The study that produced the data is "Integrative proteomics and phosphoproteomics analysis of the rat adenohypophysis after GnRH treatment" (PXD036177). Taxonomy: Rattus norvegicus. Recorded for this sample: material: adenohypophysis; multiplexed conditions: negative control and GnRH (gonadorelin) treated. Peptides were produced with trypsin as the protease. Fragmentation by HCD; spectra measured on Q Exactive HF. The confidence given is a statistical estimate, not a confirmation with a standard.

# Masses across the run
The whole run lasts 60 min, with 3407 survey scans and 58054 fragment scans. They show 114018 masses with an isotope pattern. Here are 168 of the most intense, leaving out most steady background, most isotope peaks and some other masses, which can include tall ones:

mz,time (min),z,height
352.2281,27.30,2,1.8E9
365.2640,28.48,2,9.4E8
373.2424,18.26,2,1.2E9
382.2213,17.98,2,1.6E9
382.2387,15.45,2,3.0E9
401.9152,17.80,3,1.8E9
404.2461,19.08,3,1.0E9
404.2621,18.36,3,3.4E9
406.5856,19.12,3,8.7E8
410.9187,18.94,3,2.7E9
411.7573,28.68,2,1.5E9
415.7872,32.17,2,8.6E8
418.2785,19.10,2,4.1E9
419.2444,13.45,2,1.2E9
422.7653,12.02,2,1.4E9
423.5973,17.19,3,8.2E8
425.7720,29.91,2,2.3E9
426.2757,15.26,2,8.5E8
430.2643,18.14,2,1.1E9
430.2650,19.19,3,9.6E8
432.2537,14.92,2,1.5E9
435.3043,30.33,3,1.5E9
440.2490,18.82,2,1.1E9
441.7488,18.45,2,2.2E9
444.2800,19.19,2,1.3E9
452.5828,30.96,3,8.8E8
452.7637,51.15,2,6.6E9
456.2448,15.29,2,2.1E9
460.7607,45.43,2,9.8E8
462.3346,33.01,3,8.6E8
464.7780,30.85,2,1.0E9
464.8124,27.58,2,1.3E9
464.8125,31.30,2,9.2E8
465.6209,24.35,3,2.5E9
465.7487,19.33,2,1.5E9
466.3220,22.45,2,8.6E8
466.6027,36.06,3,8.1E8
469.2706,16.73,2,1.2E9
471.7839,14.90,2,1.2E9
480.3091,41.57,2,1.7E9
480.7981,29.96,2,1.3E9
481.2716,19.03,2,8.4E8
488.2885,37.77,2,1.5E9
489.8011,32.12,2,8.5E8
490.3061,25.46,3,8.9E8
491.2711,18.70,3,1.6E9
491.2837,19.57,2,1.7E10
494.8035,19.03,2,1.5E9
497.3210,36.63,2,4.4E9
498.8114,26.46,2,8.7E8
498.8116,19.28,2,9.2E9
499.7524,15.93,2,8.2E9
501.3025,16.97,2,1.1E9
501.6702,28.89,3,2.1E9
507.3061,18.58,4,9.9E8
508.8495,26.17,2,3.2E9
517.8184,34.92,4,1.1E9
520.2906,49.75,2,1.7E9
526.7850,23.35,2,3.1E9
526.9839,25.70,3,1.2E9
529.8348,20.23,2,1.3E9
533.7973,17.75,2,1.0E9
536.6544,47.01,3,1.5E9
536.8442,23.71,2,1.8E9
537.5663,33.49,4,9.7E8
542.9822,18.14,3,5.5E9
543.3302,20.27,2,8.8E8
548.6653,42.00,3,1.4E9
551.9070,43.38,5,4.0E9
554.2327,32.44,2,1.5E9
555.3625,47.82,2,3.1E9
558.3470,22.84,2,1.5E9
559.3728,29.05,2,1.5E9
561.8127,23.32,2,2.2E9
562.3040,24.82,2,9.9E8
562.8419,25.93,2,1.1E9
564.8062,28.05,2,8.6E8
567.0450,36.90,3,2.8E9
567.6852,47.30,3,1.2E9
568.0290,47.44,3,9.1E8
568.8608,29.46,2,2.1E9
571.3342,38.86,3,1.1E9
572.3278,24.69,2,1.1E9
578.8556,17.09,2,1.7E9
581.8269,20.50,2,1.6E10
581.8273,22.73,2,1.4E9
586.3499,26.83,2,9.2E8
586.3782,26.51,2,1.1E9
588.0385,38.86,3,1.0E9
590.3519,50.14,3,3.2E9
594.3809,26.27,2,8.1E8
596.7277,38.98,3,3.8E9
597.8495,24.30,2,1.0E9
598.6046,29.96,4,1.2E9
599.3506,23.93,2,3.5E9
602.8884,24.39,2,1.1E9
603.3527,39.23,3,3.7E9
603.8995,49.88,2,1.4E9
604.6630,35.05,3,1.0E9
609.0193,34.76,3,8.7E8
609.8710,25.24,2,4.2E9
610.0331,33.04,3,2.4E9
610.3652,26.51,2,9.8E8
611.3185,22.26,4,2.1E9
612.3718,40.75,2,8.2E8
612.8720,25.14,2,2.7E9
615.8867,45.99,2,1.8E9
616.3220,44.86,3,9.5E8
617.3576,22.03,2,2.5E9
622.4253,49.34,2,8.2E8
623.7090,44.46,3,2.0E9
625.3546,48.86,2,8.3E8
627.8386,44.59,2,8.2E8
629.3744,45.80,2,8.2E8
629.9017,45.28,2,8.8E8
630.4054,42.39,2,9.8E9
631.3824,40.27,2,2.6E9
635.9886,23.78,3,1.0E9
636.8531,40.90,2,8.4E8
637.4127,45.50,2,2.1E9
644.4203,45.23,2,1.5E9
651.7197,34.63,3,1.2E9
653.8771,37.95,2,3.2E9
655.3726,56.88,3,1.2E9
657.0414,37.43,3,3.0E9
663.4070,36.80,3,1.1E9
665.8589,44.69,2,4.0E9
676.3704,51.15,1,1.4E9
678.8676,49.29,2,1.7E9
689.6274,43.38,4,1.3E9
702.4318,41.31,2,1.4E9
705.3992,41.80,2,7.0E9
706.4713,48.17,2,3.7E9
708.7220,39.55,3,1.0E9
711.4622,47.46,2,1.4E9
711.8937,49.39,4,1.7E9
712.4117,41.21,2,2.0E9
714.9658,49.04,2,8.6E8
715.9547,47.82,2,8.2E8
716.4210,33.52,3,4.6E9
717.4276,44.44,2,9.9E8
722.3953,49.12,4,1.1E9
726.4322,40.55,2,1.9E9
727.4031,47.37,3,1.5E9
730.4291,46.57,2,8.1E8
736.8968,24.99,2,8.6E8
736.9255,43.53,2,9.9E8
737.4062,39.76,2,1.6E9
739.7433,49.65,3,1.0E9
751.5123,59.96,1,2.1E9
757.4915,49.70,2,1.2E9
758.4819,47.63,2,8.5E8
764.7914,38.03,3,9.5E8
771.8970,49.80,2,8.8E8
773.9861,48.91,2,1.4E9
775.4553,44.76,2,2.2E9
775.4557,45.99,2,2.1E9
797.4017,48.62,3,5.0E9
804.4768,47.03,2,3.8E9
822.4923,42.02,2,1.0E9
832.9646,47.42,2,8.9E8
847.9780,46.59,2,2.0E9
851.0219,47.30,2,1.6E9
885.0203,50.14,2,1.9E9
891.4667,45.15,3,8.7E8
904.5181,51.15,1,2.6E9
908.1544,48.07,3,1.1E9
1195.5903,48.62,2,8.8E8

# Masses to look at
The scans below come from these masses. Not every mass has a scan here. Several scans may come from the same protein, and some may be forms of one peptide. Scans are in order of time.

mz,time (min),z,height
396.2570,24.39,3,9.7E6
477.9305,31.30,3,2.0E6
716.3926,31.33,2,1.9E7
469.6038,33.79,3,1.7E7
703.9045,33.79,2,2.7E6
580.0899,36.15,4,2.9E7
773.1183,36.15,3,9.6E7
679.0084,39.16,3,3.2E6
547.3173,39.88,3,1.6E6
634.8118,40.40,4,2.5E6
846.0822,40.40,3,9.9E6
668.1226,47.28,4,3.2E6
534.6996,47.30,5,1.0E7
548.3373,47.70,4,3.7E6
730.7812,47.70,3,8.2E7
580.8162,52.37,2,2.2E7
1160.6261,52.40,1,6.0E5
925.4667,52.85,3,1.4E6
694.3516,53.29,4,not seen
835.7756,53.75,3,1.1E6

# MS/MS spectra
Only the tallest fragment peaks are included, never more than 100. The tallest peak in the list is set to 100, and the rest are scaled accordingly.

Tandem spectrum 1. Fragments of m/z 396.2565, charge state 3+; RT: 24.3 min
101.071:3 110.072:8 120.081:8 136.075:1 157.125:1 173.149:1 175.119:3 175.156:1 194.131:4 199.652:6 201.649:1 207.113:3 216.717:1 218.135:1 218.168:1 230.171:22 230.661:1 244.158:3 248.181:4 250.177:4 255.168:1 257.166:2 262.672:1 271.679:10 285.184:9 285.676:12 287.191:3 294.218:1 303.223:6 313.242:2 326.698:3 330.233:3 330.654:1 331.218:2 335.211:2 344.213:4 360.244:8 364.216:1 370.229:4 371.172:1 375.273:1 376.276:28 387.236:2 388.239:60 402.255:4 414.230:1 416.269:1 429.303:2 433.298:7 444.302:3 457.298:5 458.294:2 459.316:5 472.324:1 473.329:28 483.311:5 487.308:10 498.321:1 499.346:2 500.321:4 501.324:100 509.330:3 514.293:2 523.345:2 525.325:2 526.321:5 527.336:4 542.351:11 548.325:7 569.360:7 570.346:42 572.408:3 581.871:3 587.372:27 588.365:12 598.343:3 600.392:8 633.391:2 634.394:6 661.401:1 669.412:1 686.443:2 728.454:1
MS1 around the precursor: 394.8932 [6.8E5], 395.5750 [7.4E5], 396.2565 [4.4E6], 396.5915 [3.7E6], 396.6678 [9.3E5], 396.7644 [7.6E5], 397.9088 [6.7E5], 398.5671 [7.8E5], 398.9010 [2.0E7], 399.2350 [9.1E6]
Assigned peaks:
| m/z | ion |
|---|---|
| 376.276 | y1+ +K[TMT6plex] |
| 473.329 | y2+ +P |
| 587.372 | y3+ +N |
| 487.308 | b3+ +[TMT6plex]-VTG |
| 600.392 | b4+ +L |
| 569.360 | y3-H2O+ |
| 570.346 | y3-NH3+ |
| 285.676 | y3-NH3++ |
| 459.316 | a3+ |
| 230.171 | tag ion |
Leading candidate: [TMT6plex]-VTGLNPK[TMT6plex]
Reliability: outside chance
Not ruled out: n/a
Source protein: T-box transcription factor TBX5 (Tbx5, Q5I2P1), if the peptide is right

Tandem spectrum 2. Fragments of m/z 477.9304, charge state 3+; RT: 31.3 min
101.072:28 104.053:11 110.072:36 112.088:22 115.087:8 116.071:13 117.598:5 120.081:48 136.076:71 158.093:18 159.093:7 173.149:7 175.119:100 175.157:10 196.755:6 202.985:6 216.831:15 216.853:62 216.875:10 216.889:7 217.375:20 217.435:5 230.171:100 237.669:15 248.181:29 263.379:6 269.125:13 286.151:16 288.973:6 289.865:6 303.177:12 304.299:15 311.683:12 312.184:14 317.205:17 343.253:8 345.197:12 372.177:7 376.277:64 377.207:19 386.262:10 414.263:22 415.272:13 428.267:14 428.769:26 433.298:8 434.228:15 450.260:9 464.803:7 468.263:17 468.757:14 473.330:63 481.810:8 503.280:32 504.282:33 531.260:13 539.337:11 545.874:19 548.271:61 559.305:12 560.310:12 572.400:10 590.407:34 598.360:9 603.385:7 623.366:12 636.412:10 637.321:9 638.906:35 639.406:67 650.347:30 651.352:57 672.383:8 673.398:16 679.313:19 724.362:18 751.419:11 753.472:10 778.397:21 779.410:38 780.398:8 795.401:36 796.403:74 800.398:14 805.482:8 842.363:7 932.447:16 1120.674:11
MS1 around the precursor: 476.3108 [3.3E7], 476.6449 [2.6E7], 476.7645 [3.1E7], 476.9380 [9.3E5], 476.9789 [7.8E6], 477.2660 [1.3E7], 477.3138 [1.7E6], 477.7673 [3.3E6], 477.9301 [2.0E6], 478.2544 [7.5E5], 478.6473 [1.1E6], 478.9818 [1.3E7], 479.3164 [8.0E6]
Assigned peaks:
| m/z | ion |
|---|---|
| 376.277 | y1+ +K[TMT6plex] |
| 590.407 | y3+ +LT |
| 753.472 | y4+ +Y |
| 434.228 | b2+ +[TMT6plex]-GM[Oxidation] |
| 548.271 | b3+ +N |
| 679.313 | b4+ +M |
| 572.400 | y3-H2O+ |
| 104.053 | immonium M |
| 136.076 | immonium Y |
| 230.171 | tag ion |
Leading candidate: [TMT6plex]-GM[Oxidation]NMYLTK[TMT6plex]
Reliability: secure
Not ruled out: n/a
Source protein: Aminopeptidase (Npepps, F1M9V7)

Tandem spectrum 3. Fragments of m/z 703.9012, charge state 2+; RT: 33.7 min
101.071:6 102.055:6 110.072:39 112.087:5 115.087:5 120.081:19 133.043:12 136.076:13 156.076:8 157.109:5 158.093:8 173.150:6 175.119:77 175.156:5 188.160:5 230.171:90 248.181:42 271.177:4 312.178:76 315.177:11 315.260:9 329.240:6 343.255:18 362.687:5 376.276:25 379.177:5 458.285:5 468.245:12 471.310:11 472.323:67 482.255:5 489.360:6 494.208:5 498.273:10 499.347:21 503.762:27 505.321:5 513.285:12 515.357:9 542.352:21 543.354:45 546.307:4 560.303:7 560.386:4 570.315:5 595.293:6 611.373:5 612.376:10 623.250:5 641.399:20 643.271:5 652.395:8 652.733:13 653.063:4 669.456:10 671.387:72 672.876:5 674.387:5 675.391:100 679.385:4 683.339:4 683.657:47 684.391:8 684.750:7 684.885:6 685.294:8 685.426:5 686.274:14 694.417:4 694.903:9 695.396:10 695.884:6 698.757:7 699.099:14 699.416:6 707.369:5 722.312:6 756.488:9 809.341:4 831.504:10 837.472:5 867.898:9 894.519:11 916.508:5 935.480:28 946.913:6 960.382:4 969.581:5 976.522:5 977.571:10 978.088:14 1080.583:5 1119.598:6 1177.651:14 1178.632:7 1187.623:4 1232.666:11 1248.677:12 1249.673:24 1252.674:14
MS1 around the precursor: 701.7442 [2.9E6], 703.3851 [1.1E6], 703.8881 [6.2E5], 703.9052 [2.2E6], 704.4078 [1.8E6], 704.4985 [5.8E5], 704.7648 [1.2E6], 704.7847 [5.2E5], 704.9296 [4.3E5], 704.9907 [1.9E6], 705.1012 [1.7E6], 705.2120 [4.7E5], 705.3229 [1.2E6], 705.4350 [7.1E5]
Assigned peaks:
| m/z | ion |
|---|---|
| 175.119 | y1+ +R |
| 472.323 | y4+ +ALL |
| 894.519 | y8+ |
| 1080.583 | y10+ +GE |
| 513.285 | b3+ +[TMT6plex]-PGE |
| 570.315 | b4+ +G |
| 707.369 | b5+ +H |
| 935.480 | b7+ +LD |
| 468.245 | b7++ |
| 503.762 | b8++ +A |
| 1119.598 | b9+ +L |
| 560.303 | b9++ |
| 157.109 | y1-H2O+ |
| 158.093 | y1-NH3+ |
| 271.177 | y2-NH3+ |
| 694.903 | p-H2O++ |
| 695.396 | p-NH3++ |
| 102.055 | immonium E |
| 110.072 | immonium H |
| 112.087 | immonium R-NH3 |
| 230.171 | tag ion |
Leading candidate: [TMT6plex]-PGEGHLDALLR
Reliability: secure
Not ruled out: n/a
Source protein: Aminopeptidase (Npepps, F1M9V7)

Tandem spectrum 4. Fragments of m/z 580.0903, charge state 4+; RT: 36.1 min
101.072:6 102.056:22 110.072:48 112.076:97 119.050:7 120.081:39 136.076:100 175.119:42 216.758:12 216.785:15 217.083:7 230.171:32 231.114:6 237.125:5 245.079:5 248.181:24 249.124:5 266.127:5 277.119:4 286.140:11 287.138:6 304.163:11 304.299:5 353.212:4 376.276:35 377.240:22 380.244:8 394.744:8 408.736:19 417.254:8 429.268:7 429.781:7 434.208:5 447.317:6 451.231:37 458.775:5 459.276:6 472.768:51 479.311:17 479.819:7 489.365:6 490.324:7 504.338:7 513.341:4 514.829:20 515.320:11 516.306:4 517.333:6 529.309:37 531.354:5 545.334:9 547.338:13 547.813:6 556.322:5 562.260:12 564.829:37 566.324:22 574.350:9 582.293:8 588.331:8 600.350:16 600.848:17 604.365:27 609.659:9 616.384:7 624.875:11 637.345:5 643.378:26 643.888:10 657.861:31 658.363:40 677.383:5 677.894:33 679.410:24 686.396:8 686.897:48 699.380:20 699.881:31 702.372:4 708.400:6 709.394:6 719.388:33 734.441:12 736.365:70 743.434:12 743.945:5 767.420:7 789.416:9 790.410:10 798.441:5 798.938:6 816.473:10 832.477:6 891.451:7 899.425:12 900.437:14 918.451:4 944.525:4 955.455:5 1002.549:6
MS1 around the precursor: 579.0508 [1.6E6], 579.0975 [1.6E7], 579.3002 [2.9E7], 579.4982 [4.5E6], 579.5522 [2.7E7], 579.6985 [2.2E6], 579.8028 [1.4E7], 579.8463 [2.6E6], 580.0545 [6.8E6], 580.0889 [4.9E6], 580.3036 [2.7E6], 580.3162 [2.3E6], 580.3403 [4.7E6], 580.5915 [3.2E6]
Assigned peaks:
| m/z | ion |
|---|---|
| 376.276 | y1+ +K[TMT6plex] |
| 490.324 | y2+ +N |
| 547.338 | y3+ +G |
| 604.365 | y4+ +G |
| 719.388 | y5+ +D |
| 832.477 | y6+ +L |
| 380.244 | b3++ +[TMT6plex]-GK[TMT6plex]D |
| 429.781 | b4++ +V |
| 479.311 | b5++ +V |
| 514.829 | b6++ +A |
| 643.378 | b8++ +QE |
| 686.897 | b9++ +S |
| 743.434 | b10++ +L |
| 702.372 | y5-NH3+ |
| 677.894 | b9-H2O++ |
| 734.441 | b10-H2O++ |
| 101.072 | immonium Q |
| 102.056 | immonium E |
| 230.171 | tag ion |
Leading candidate: [TMT6plex]-GK[TMT6plex]DVVAQESLLDGGNK[TMT6plex]
Reliability: secure
Not ruled out: n/a
Source protein: Agrin (Agrn, F1LPF2)

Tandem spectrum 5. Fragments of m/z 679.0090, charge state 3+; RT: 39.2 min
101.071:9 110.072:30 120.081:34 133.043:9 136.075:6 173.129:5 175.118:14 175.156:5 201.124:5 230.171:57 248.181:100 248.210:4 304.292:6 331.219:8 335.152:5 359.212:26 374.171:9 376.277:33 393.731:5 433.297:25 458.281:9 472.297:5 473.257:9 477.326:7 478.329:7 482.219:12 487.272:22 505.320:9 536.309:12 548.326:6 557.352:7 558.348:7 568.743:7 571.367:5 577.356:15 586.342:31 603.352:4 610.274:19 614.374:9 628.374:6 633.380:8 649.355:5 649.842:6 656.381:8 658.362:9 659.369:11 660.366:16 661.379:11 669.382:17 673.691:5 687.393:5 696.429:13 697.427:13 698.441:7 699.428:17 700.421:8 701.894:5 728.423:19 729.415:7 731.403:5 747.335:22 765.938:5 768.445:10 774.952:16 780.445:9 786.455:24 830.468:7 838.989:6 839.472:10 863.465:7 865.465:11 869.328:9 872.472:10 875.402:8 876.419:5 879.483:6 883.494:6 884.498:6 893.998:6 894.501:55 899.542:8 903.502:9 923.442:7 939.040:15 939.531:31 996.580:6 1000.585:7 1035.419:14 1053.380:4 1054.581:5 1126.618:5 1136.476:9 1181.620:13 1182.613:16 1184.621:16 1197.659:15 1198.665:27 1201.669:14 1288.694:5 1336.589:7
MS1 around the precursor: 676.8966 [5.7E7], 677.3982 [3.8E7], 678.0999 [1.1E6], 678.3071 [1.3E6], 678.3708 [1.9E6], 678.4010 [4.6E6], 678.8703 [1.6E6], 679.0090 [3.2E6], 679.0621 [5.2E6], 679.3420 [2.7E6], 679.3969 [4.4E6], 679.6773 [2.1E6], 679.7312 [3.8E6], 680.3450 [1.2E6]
Assigned peaks:
| m/z | ion |
|---|---|
| 175.118 | y1+ +R |
| 335.152 | y2+ +C[Carbamidomethyl] |
| 482.219 | y3+ +F |
| 610.274 | y4+ +Q |
| 747.335 | y5+ +H |
| 374.171 | y5++ |
| 875.402 | y6+ +Q |
| 1035.419 | y7+ +C[Carbamidomethyl] |
| 1136.476 | y8+ +T |
| 568.743 | y8++ |
| 1336.589 | y10+ +SL |
| 359.212 | b1+ +[TMT6plex]-E |
| 473.257 | b2+ +N |
| 586.342 | b3+ +L |
| 699.428 | b4+ +L |
| 786.455 | b5+ +S |
| 899.542 | b6+ +L |
| 1000.585 | b7+ +T |
| 1288.694 | b9+ +C[Carbamidomethyl]Q |
| 768.445 | b5-H2O+ |
| 331.219 | a1+ |
| 558.348 | a3+ |
| 101.071 | immonium Q |
| 110.072 | immonium H |
| 120.081 | immonium F |
| 133.043 | immonium C(cam) |
| 230.171 | tag ion |
Leading candidate: [TMT6plex]-ENLLSLTC[Carbamidomethyl]QHQFC[Carbamidomethyl]R
Reliability: secure
Not ruled out: n/a
Source protein: E3 ubiquitin-protein ligase ARIH2 (Arih2, A0A8I6A0Y1)

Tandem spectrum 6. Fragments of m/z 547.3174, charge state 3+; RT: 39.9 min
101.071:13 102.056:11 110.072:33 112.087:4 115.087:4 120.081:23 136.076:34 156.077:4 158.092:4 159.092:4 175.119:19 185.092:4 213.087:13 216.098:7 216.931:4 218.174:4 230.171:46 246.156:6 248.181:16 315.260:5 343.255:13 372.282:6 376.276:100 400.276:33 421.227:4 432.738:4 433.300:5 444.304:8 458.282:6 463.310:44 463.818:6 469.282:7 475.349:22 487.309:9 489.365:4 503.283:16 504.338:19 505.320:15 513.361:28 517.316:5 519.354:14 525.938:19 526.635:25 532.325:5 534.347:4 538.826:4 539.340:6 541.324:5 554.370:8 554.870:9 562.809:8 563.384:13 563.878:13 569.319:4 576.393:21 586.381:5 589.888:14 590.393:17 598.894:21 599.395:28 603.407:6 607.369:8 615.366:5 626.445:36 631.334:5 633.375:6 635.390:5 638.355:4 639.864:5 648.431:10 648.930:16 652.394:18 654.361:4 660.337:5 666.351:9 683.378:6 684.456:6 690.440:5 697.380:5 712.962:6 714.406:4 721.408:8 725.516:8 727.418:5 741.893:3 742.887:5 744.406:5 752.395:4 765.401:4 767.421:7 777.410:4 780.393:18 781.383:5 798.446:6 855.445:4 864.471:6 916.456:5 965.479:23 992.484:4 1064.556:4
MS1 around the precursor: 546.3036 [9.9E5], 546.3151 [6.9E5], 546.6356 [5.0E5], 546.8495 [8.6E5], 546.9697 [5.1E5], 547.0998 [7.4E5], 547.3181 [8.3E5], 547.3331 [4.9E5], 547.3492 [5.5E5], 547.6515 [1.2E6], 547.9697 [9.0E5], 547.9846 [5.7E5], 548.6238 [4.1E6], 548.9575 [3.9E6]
Assigned peaks:
| m/z | ion |
|---|---|
| 376.276 | y1+ +K[TMT6plex] |
| 463.310 | y2+ +S |
| 576.393 | y3+ +L |
| 343.255 | b1+ +[TMT6plex]-I |
| 444.304 | b2+ +T |
| 607.369 | b3+ +Y |
| 721.408 | b4+ +N |
| 965.479 | b6+ +ED |
| 1064.556 | b7+ +V |
| 315.260 | a1+ |
| 102.056 | immonium E |
| 136.076 | immonium Y |
| 230.171 | tag ion |
Leading candidate: [TMT6plex]-ITYNEDVLSK[TMT6plex]
Reliability: secure
Not ruled out: n/a
Source protein: E3 ubiquitin-protein ligase ZNRF2 (Znrf2, M0RBD9)

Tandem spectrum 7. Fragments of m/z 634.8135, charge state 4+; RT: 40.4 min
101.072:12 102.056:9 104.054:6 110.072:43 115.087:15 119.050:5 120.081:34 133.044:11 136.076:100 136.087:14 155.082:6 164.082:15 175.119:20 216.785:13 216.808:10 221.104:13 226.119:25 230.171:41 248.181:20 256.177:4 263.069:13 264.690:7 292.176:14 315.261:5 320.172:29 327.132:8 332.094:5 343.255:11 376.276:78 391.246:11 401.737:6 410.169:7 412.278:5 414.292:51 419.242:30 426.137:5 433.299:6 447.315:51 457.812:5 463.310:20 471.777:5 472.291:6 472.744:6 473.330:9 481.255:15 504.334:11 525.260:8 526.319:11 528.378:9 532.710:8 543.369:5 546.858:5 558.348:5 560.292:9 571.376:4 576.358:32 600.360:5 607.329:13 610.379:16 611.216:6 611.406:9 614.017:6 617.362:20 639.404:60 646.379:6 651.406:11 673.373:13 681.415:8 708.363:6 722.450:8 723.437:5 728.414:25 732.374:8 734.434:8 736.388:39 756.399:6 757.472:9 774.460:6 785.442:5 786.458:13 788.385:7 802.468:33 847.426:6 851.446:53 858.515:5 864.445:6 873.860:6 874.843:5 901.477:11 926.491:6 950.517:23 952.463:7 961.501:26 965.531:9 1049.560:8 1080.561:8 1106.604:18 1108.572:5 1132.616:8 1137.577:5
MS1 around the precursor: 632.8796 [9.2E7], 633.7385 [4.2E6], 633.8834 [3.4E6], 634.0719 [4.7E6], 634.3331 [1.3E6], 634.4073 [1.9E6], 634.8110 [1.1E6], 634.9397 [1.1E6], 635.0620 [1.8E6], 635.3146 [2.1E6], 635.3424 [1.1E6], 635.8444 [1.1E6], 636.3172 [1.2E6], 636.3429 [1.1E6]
Assigned peaks:
| m/z | ion |
|---|---|
| 376.276 | y1+ +K[TMT6plex] |
| 447.315 | y2+ +A |
| 576.358 | y3+ +E |
| 736.388 | y4+ +C[Carbamidomethyl] |
| 864.445 | y5+ +Q |
| 961.501 | y6+ +P |
| 481.255 | y6++ |
| 1108.572 | y7+ +F |
| 343.255 | b1+ +[TMT6plex]-I |
| 414.292 | b2+ +A |
| 639.404 | b4+ +PQ |
| 802.468 | b5+ +Y |
| 965.531 | b6+ +Y |
| 1080.561 | b7+ +D |
| 558.348 | y3-H2O+ |
| 847.426 | y5-NH3+ |
| 472.744 | y6-NH3++ |
| 785.442 | b5-NH3+ |
| 315.261 | a1+ |
| 611.406 | a4+ |
| 426.137 | int YDM[Oxidation] |
| 101.072 | immonium Q |
| 102.056 | immonium E |
| 104.054 | immonium M |
| 120.081 | immonium F |
| 133.044 | immonium C(cam) |
| 136.076 | immonium Y |
| 230.171 | tag ion |
Leading candidate: [TMT6plex]-IAPQYYDM[Oxidation]SNFPQC[Carbamidomethyl]EAK[TMT6plex]
Reliability: secure
Not ruled out: n/a
Source protein: RNA helicase (Dhx15, D3ZD97)

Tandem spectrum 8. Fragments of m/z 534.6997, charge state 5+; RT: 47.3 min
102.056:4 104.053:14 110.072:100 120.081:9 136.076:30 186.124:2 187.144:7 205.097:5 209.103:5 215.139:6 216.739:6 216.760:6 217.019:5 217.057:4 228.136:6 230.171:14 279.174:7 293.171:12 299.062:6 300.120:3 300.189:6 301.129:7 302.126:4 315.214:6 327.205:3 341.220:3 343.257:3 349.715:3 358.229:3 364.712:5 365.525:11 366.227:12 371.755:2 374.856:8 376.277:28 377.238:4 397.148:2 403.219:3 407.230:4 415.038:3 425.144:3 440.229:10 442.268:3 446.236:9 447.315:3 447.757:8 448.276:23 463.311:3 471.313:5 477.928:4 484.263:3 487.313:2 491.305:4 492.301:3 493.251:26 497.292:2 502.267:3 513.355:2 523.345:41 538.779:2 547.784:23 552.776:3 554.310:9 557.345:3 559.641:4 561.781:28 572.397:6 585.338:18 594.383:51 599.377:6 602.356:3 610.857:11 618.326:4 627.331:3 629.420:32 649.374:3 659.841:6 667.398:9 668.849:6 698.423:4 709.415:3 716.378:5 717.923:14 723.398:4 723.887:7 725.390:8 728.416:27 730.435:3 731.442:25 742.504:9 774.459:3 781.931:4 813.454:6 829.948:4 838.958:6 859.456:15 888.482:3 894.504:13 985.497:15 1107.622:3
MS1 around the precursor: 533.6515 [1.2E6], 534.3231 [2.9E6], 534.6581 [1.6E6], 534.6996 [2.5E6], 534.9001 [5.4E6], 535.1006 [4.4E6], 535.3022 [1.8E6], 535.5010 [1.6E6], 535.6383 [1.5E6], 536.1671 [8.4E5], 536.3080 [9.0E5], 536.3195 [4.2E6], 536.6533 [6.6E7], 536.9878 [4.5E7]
Assigned peaks:
| m/z | ion |
|---|---|
| 376.277 | y1+ +K[TMT6plex] |
| 523.345 | y2+ +F |
| 594.383 | y3+ +A |
| 731.442 | y4+ +H |
| 366.227 | y4++ |
| 894.504 | y5+ +Y |
| 447.757 | y5++ |
| 497.292 | y6++ +V |
| 1107.622 | y7+ +N |
| 554.310 | y7++ |
| 610.857 | y8++ +L |
| 667.398 | y9++ +L |
| 717.923 | y10++ +T |
| 774.459 | y11++ +L |
| 377.238 | b1+ +[TMT6plex]-F |
| 448.276 | b2+ +A |
| 585.338 | b3+ +H |
| 293.171 | b3++ |
| 698.423 | b4+ +I |
| 349.715 | b4++ |
| 813.454 | b5+ +D |
| 407.230 | b5++ |
| 985.497 | b7+ +GD |
| 493.251 | b7++ |
| 561.781 | b8++ +H |
| 374.856 | b8+++ |
| 618.326 | b9++ +L |
| 668.849 | b10++ +T |
| 446.236 | b10+++ |
| 725.390 | b11++ +L |
| 781.931 | b12++ +L |
| 838.958 | b13++ +N |
| 559.641 | b13+++ |
| 888.482 | b14++ +V |
| 716.378 | b17+++ +YHA |
| 709.415 | y10-NH3++ |
| 552.776 | b8-H2O++ |
| 659.841 | b10-H2O++ |
| 829.948 | b13-H2O++ |
| 557.345 | a3+ |
| 187.144 | int LT-CO |
| 209.103 | int AH |
| 215.139 | int LT |
| 228.136 | int LN |
| 301.129 | int YH |
| 327.205 | int LNV |
| 341.220 | int LLN |
| 425.144 | int DGDH |
| 442.268 | int TLLN |
| 110.072 | immonium H |
| 120.081 | immonium F |
| 136.076 | immonium Y |
| 230.171 | tag ion |
Leading candidate: [TMT6plex]-FAHIDGDHLTLLNVYHAFK[TMT6plex]
Reliability: secure
Not ruled out: n/a
Source protein: RNA helicase (Dhx15, D3ZD97)

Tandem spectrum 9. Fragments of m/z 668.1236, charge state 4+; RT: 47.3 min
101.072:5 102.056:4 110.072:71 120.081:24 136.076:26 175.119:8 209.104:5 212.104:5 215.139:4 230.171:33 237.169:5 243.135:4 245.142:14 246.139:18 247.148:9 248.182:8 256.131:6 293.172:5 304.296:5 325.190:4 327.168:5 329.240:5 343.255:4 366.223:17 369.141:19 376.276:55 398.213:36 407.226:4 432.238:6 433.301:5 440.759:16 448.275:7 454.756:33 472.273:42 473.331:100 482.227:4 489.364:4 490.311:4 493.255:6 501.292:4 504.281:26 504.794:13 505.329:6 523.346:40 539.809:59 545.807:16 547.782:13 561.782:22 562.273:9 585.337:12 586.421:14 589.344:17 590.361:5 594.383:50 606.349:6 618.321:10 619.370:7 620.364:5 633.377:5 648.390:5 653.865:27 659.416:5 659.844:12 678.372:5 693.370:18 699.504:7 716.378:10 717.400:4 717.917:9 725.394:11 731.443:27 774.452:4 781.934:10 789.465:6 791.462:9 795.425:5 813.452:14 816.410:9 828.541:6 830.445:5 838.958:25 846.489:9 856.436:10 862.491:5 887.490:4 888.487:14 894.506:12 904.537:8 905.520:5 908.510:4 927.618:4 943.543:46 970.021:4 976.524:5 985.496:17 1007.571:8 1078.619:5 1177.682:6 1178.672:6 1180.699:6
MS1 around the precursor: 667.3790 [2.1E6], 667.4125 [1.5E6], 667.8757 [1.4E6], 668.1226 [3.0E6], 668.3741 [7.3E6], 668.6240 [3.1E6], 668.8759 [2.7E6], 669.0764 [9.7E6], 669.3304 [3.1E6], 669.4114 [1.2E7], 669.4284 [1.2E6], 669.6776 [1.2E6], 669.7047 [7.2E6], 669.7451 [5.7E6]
The same neutral mass as scan 8, at another charge and at about the same time. The peaks in common include that scan's y1+, y2+, y3+, y4+, y4++, y5+, y10++ and y11++.
Assigned peaks:
| m/z | ion |
|---|---|
| 376.276 | y1+ +K[TMT6plex] |
| 523.346 | y2+ +F |
| 594.383 | y3+ +A |
| 731.443 | y4+ +H |
| 366.223 | y4++ |
| 894.506 | y5+ +Y |
| 717.917 | y10++ |
| 774.452 | y11++ +L |
| 448.275 | b2+ +[TMT6plex]-FA |
| 585.337 | b3+ +H |
| 293.172 | b3++ |
| 813.452 | b5+ +ID |
| 407.226 | b5++ |
| 985.496 | b7+ +GD |
| 493.255 | b7++ |
| 561.782 | b8++ +H |
| 618.321 | b9++ +L |
| 725.394 | b11++ +TL |
| 781.934 | b12++ +L |
| 838.958 | b13++ +N |
| 888.487 | b14++ +V |
| 970.021 | b15++ +Y |
| 716.378 | b17+++ +HA |
| 545.807 | y7-NH3++ |
| 795.425 | b5-H2O+ |
| 659.844 | b10-H2O++ |
| 830.445 | b13-NH3++ |
| 110.072 | immonium H |
| 120.081 | immonium F |
| 136.076 | immonium Y |
| 230.171 | tag ion |
Leading candidate: [TMT6plex]-FAHIDGDHLTLLNVYHAFK[TMT6plex]
Reliability: secure
Not ruled out: n/a
Source protein: RNA helicase (Dhx15, D3ZD97)
Probable co-eluting peptide: [TMT6plex]-AIHEDIVAVELLPK[TMT6plex], 3+, precursor 669.08. Ions: y2+ 473.331, y4+ 699.504, y5+ 828.541, b6+ 908.510, b7+ 1007.571, b8+ 1078.619, b9+ 1177.682

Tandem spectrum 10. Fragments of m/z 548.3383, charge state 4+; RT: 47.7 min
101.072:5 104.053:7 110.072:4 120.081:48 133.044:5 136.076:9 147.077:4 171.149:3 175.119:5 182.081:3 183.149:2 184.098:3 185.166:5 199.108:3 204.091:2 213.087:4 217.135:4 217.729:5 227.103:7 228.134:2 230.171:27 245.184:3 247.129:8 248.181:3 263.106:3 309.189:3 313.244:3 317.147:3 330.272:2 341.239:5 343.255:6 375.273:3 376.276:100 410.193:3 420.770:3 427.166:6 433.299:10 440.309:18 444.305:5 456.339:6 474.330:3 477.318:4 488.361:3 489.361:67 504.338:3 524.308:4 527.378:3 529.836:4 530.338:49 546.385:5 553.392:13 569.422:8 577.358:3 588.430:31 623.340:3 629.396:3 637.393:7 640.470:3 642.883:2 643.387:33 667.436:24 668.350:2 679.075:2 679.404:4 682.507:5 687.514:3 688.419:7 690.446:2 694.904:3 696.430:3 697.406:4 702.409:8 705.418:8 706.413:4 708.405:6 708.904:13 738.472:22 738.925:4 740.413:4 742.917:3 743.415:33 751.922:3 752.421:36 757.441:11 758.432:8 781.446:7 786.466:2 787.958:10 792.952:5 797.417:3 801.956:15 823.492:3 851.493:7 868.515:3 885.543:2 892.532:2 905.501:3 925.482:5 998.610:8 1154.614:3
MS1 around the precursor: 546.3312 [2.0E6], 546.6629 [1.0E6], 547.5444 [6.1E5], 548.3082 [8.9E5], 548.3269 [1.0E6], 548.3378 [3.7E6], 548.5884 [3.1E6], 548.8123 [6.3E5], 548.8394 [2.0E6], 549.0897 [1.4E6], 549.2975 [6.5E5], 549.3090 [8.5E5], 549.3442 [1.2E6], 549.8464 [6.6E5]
Assigned peaks:
| m/z | ion |
|---|---|
| 376.276 | y1+ +K[TMT6plex] |
| 489.361 | y2+ +L |
| 245.184 | y2++ |
| 588.430 | y3+ +V |
| 343.255 | b1+ +[TMT6plex]-I |
| 456.339 | b2+ +L |
| 702.409 | b4+ +MD |
| 530.338 | b5++ +K[TMT6plex] |
| 643.387 | b7++ +PE |
| 708.904 | b8++ +M |
| 752.421 | b9++ +S |
| 801.956 | b10++ +V |
| 851.493 | b11++ +V |
| 743.415 | b9-H2O++ |
| 792.952 | b10-H2O++ |
| 199.108 | int PE-CO |
| 227.103 | int PE |
| 104.053 | immonium M |
| 230.171 | tag ion |
Leading candidate: [TMT6plex]-ILMDK[TMT6plex]PEMSVVLK[TMT6plex]
Reliability: secure
Not ruled out: n/a
Source protein: Aminopeptidase (Npepps, F1M9V7)

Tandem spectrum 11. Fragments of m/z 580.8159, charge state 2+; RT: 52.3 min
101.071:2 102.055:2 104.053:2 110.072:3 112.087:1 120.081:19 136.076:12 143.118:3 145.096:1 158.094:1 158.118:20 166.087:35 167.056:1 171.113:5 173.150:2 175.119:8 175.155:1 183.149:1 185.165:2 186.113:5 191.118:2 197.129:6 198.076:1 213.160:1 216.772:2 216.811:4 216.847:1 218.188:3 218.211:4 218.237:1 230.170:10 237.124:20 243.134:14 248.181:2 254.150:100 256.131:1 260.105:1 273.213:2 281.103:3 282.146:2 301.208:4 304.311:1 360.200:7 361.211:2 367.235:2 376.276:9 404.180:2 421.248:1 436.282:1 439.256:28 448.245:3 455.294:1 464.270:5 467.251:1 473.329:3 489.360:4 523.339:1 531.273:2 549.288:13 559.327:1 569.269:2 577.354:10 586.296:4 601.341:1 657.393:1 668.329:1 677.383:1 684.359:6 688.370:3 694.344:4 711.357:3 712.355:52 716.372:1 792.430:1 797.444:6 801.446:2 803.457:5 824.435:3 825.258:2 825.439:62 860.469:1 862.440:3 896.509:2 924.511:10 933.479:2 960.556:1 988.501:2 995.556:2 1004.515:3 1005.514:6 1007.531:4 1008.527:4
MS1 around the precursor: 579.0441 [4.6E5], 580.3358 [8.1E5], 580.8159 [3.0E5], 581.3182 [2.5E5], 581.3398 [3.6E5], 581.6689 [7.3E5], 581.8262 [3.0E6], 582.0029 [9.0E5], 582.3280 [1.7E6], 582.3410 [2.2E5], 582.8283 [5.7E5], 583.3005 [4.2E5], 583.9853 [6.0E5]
Assigned peaks:
| m/z | ion |
|---|---|
| 166.087 | y1+ +F |
| 237.124 | y2+ +A |
| 361.211 | b1+ +[TMT6plex]-M |
| 448.245 | b2+ +S |
| 549.288 | b3+ +T |
| 712.355 | b4+ +Y |
| 825.439 | b5+ +L |
| 924.511 | b6+ +V |
| 694.344 | b4-H2O+ |
| 684.359 | a4+ |
| 797.444 | a5+ |
| 896.509 | a6+ |
| 104.053 | immonium M |
| 120.081 | immonium F |
| 136.076 | immonium Y |
| 230.170 | tag ion |
Leading candidate: [TMT6plex]-MSTYLVAF
Reliability: secure
Not ruled out: n/a
Source protein: Aminopeptidase (Npepps, F1M9V7) (or a close relative)

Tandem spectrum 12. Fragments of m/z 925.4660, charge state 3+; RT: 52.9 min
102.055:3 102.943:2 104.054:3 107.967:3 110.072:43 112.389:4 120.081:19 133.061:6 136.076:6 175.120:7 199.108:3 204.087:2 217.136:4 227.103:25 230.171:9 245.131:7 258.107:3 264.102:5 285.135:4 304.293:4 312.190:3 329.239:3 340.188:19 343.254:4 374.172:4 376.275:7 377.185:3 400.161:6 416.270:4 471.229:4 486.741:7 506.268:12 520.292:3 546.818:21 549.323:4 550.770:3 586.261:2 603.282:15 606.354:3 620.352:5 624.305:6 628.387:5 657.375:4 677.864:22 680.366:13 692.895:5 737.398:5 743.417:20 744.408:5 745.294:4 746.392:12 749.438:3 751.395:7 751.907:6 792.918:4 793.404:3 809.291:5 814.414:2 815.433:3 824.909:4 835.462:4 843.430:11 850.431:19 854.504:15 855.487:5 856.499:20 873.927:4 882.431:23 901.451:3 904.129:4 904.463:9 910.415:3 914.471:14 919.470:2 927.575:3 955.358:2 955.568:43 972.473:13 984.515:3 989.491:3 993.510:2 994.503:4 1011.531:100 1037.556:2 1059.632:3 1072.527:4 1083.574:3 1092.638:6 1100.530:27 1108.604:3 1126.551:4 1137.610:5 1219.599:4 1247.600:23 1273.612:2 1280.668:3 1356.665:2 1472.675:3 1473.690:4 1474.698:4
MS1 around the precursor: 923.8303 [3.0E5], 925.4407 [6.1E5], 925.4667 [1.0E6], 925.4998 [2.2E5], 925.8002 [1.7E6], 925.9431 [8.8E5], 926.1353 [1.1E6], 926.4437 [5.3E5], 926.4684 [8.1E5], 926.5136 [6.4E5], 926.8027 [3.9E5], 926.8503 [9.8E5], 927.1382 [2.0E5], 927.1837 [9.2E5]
Assigned peaks:
| m/z | ion |
|---|---|
| 175.120 | y1+ +R |
| 520.292 | y4+ +TLM |
| 746.392 | y6+ +PE |
| 914.471 | y8+ +PA |
| 1011.531 | y9+ +P |
| 506.268 | y9++ |
| 1126.551 | y10+ +D |
| 910.415 | y15++ |
| 343.254 | b1+ +[TMT6plex]-L |
| 628.387 | b4+ +GID |
| 743.417 | b5+ +D |
| 856.499 | b6+ +L |
| 955.568 | b7+ +V |
| 1092.638 | b8+ +H |
| 546.818 | b8++ |
| 620.352 | b9++ +F |
| 677.864 | b10++ +D |
| 751.395 | b11++ +F |
| 824.909 | b12++ +M[Oxidation] |
| 882.431 | b13++ +D |
| 993.510 | y9-H2O+ |
| 994.503 | y9-NH3+ |
| 1356.665 | y12-CH4SO+ |
| 927.575 | a7+ |
| 904.129 | p-CH4SO+++ |
| 919.470 | p-H2O+++ |
| 199.108 | int PE-CO |
| 217.136 | int LM-CO |
| 227.103 | int PE |
| 245.131 | int LM |
| 285.135 | int HF |
| 400.161 | int HFD |
| 102.055 | immonium E |
| 104.054 | immonium M |
| 110.072 | immonium H |
| 120.081 | immonium F |
| 230.171 | tag ion |
| 904.463 | p-CH4SO+++ isotope |
Leading candidate: [TMT6plex]-LGIDDLVHFDFM[Oxidation]DPPAPETLMR
Reliability: secure
Not ruled out: n/a
Source protein: RNA helicase (Dhx15, D3ZD97)

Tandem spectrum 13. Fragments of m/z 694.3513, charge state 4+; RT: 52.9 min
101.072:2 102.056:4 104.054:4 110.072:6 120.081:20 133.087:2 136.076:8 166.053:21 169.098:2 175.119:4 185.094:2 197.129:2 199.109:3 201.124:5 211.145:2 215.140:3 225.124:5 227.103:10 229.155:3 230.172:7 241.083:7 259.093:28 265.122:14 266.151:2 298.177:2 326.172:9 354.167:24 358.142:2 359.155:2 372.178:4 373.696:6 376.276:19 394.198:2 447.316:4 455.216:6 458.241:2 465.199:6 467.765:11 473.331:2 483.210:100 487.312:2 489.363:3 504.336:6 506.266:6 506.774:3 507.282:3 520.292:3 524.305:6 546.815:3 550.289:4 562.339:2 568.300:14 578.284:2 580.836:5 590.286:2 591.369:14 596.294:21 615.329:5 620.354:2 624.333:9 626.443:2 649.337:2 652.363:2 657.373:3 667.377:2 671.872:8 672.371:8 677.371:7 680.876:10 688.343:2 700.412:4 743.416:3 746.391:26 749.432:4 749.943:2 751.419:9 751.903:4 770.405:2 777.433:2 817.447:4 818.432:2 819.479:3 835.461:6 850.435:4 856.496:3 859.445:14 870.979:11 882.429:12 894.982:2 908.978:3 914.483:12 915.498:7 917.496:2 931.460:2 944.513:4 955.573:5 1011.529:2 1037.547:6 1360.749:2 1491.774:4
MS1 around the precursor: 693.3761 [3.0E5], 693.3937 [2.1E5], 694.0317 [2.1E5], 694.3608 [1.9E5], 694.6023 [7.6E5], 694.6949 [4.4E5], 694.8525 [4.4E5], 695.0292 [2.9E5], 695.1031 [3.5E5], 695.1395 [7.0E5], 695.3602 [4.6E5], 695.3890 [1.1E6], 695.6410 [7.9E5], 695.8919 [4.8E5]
Same neutral mass as scan 12, at another charge and at about the same time. Shared peaks include scan 12's b9++, b13++, y1+, y4+, y6+, y8+, y9+ and y9++.
Assigned peaks:
| m/z | ion |
|---|---|
| 175.119 | y1+ +R |
| 520.292 | y4+ +TLM |
| 649.337 | y5+ +E |
| 746.391 | y6+ +P |
| 373.696 | y6++ |
| 914.483 | y8+ +PA |
| 1011.529 | y9+ +P |
| 506.266 | y9++ |
| 743.416 | b5+ |
| 856.496 | b6+ +L |
| 955.573 | b7+ +V |
| 546.815 | b8++ +H |
| 620.354 | b9++ +F |
| 882.429 | b13++ |
| 102.056 | immonium E |
| 104.054 | immonium M |
| 110.072 | immonium H |
| 120.081 | immonium F |
| 230.172 | tag ion |
Leading candidate: [TMT6plex]-LGIDDLVHFDFM[Oxidation]DPPAPETLMR
Reliability: secure
Not ruled out: n/a
Source protein: RNA helicase (Dhx15, D3ZD97)

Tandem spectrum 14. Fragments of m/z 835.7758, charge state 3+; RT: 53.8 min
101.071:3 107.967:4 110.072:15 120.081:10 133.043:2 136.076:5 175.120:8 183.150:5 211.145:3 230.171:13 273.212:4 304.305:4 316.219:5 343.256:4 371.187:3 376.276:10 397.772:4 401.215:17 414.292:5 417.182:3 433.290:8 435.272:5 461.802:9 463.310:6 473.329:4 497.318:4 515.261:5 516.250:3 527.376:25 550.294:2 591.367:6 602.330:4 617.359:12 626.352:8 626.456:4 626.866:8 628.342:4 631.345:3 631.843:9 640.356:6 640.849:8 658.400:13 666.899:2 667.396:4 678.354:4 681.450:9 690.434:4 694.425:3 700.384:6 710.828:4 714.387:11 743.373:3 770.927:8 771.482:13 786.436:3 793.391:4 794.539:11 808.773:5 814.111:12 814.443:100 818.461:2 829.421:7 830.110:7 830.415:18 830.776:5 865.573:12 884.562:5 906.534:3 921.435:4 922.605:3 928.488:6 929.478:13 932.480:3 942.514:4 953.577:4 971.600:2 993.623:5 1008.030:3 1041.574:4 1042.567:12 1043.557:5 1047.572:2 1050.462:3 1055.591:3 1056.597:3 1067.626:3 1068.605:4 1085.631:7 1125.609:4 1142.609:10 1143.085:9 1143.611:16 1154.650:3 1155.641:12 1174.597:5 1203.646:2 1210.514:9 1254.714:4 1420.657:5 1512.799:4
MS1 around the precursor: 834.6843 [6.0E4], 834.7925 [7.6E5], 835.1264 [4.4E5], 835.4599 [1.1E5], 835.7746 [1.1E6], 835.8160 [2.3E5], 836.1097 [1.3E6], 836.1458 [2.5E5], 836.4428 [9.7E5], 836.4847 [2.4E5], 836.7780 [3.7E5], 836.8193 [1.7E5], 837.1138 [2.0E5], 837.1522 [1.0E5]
Assigned peaks:
| m/z | ion |
|---|---|
| 175.120 | y1+ +R |
| 435.272 | y3+ +FL |
| 550.294 | y4+ +D |
| 678.354 | y5+ +Q |
| 793.391 | y6+ +D |
| 921.435 | y7+ +Q |
| 1210.514 | y9+ +C[Carbamidomethyl]E |
| 1420.657 | y11+ +PL |
| 710.828 | y11++ |
| 343.256 | b1+ +[TMT6plex]-I |
| 658.400 | b4+ +SLD |
| 771.482 | b5+ +L |
| 884.562 | b6+ +L |
| 971.600 | b7+ +S |
| 1085.631 | b8+ +N |
| 953.577 | b7-H2O+ |
| 1067.626 | b8-H2O+ |
| 1068.605 | b8-NH3+ |
| 101.071 | immonium Q |
| 120.081 | immonium F |
| 133.043 | immonium C(cam) |
| 230.171 | tag ion |
Leading candidate: [TMT6plex]-ISLDLLSNPLC[Carbamidomethyl]EQDQDFLR
Reliability: probable
Not ruled out: n/a
Source protein: Bridging integrator 3 (Bin3, Q68FW8)

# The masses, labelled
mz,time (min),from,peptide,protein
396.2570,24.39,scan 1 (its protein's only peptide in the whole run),[TMT6plex]-VTGLNPK[TMT6plex] (only a guess),"Tbx5, if the peptide is right (rests on one peptide)"
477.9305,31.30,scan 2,[TMT6plex]-GM[Oxidation]NMYLTK[TMT6plex],Npepps
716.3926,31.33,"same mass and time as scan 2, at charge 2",[TMT6plex]-GM[Oxidation]NMYLTK[TMT6plex],Npepps
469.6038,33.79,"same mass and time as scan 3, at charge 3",[TMT6plex]-PGEGHLDALLR,Npepps
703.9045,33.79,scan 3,[TMT6plex]-PGEGHLDALLR,Npepps
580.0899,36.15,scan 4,[TMT6plex]-GK[TMT6plex]DVVAQESLLDGGNK[TMT6plex],Agrn
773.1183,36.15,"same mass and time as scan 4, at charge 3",[TMT6plex]-GK[TMT6plex]DVVAQESLLDGGNK[TMT6plex],Agrn
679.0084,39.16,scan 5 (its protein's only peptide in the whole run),[TMT6plex]-ENLLSLTC[Carbamidomethyl]QHQFC[Carbamidomethyl]R,Arih2 (rests on one peptide)
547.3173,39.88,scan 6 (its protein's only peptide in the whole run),[TMT6plex]-ITYNEDVLSK[TMT6plex],Znrf2 (rests on one peptide)
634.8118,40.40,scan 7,[TMT6plex]-IAPQYYDM[Oxidation]SNFPQC[Carbamidomethyl]EAK[TMT6plex],Dhx15
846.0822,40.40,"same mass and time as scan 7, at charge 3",[TMT6plex]-IAPQYYDM[Oxidation]SNFPQC[Carbamidomethyl]EAK[TMT6plex],Dhx15
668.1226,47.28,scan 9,[TMT6plex]-FAHIDGDHLTLLNVYHAFK[TMT6plex],Dhx15
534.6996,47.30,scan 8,[TMT6plex]-FAHIDGDHLTLLNVYHAFK[TMT6plex],Dhx15
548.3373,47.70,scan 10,[TMT6plex]-ILMDK[TMT6plex]PEMSVVLK[TMT6plex],Npepps
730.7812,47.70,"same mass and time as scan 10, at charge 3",[TMT6plex]-ILMDK[TMT6plex]PEMSVVLK[TMT6plex],Npepps
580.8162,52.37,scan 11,[TMT6plex]-MSTYLVAF,Npepps (or a close relative)
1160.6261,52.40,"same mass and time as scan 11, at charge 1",[TMT6plex]-MSTYLVAF,Npepps (or a close relative)
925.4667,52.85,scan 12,[TMT6plex]-LGIDDLVHFDFM[Oxidation]DPPAPETLMR,Dhx15
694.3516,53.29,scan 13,[TMT6plex]-LGIDDLVHFDFM[Oxidation]DPPAPETLMR,Dhx15
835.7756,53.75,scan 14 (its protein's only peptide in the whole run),[TMT6plex]-ISLDLLSNPLC[Carbamidomethyl]EQDQDFLR,Bin3 (rests on one peptide)

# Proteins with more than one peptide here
- Scans 2, 3, 10 and 11: 4 peptides of Aminopeptidase (Npepps, F1M9V7). These scans cover residues 242-249, 461-468, 560-572 and 697-707 of its 920 residues. 1 of the peptides could also come from a close relative.
- Scans 7, 8, 9, 12 and 13: 3 peptides of RNA helicase (Dhx15, D3ZD97). These scans cover residues 518-539, 618-636 and 762-778 of its 796 residues.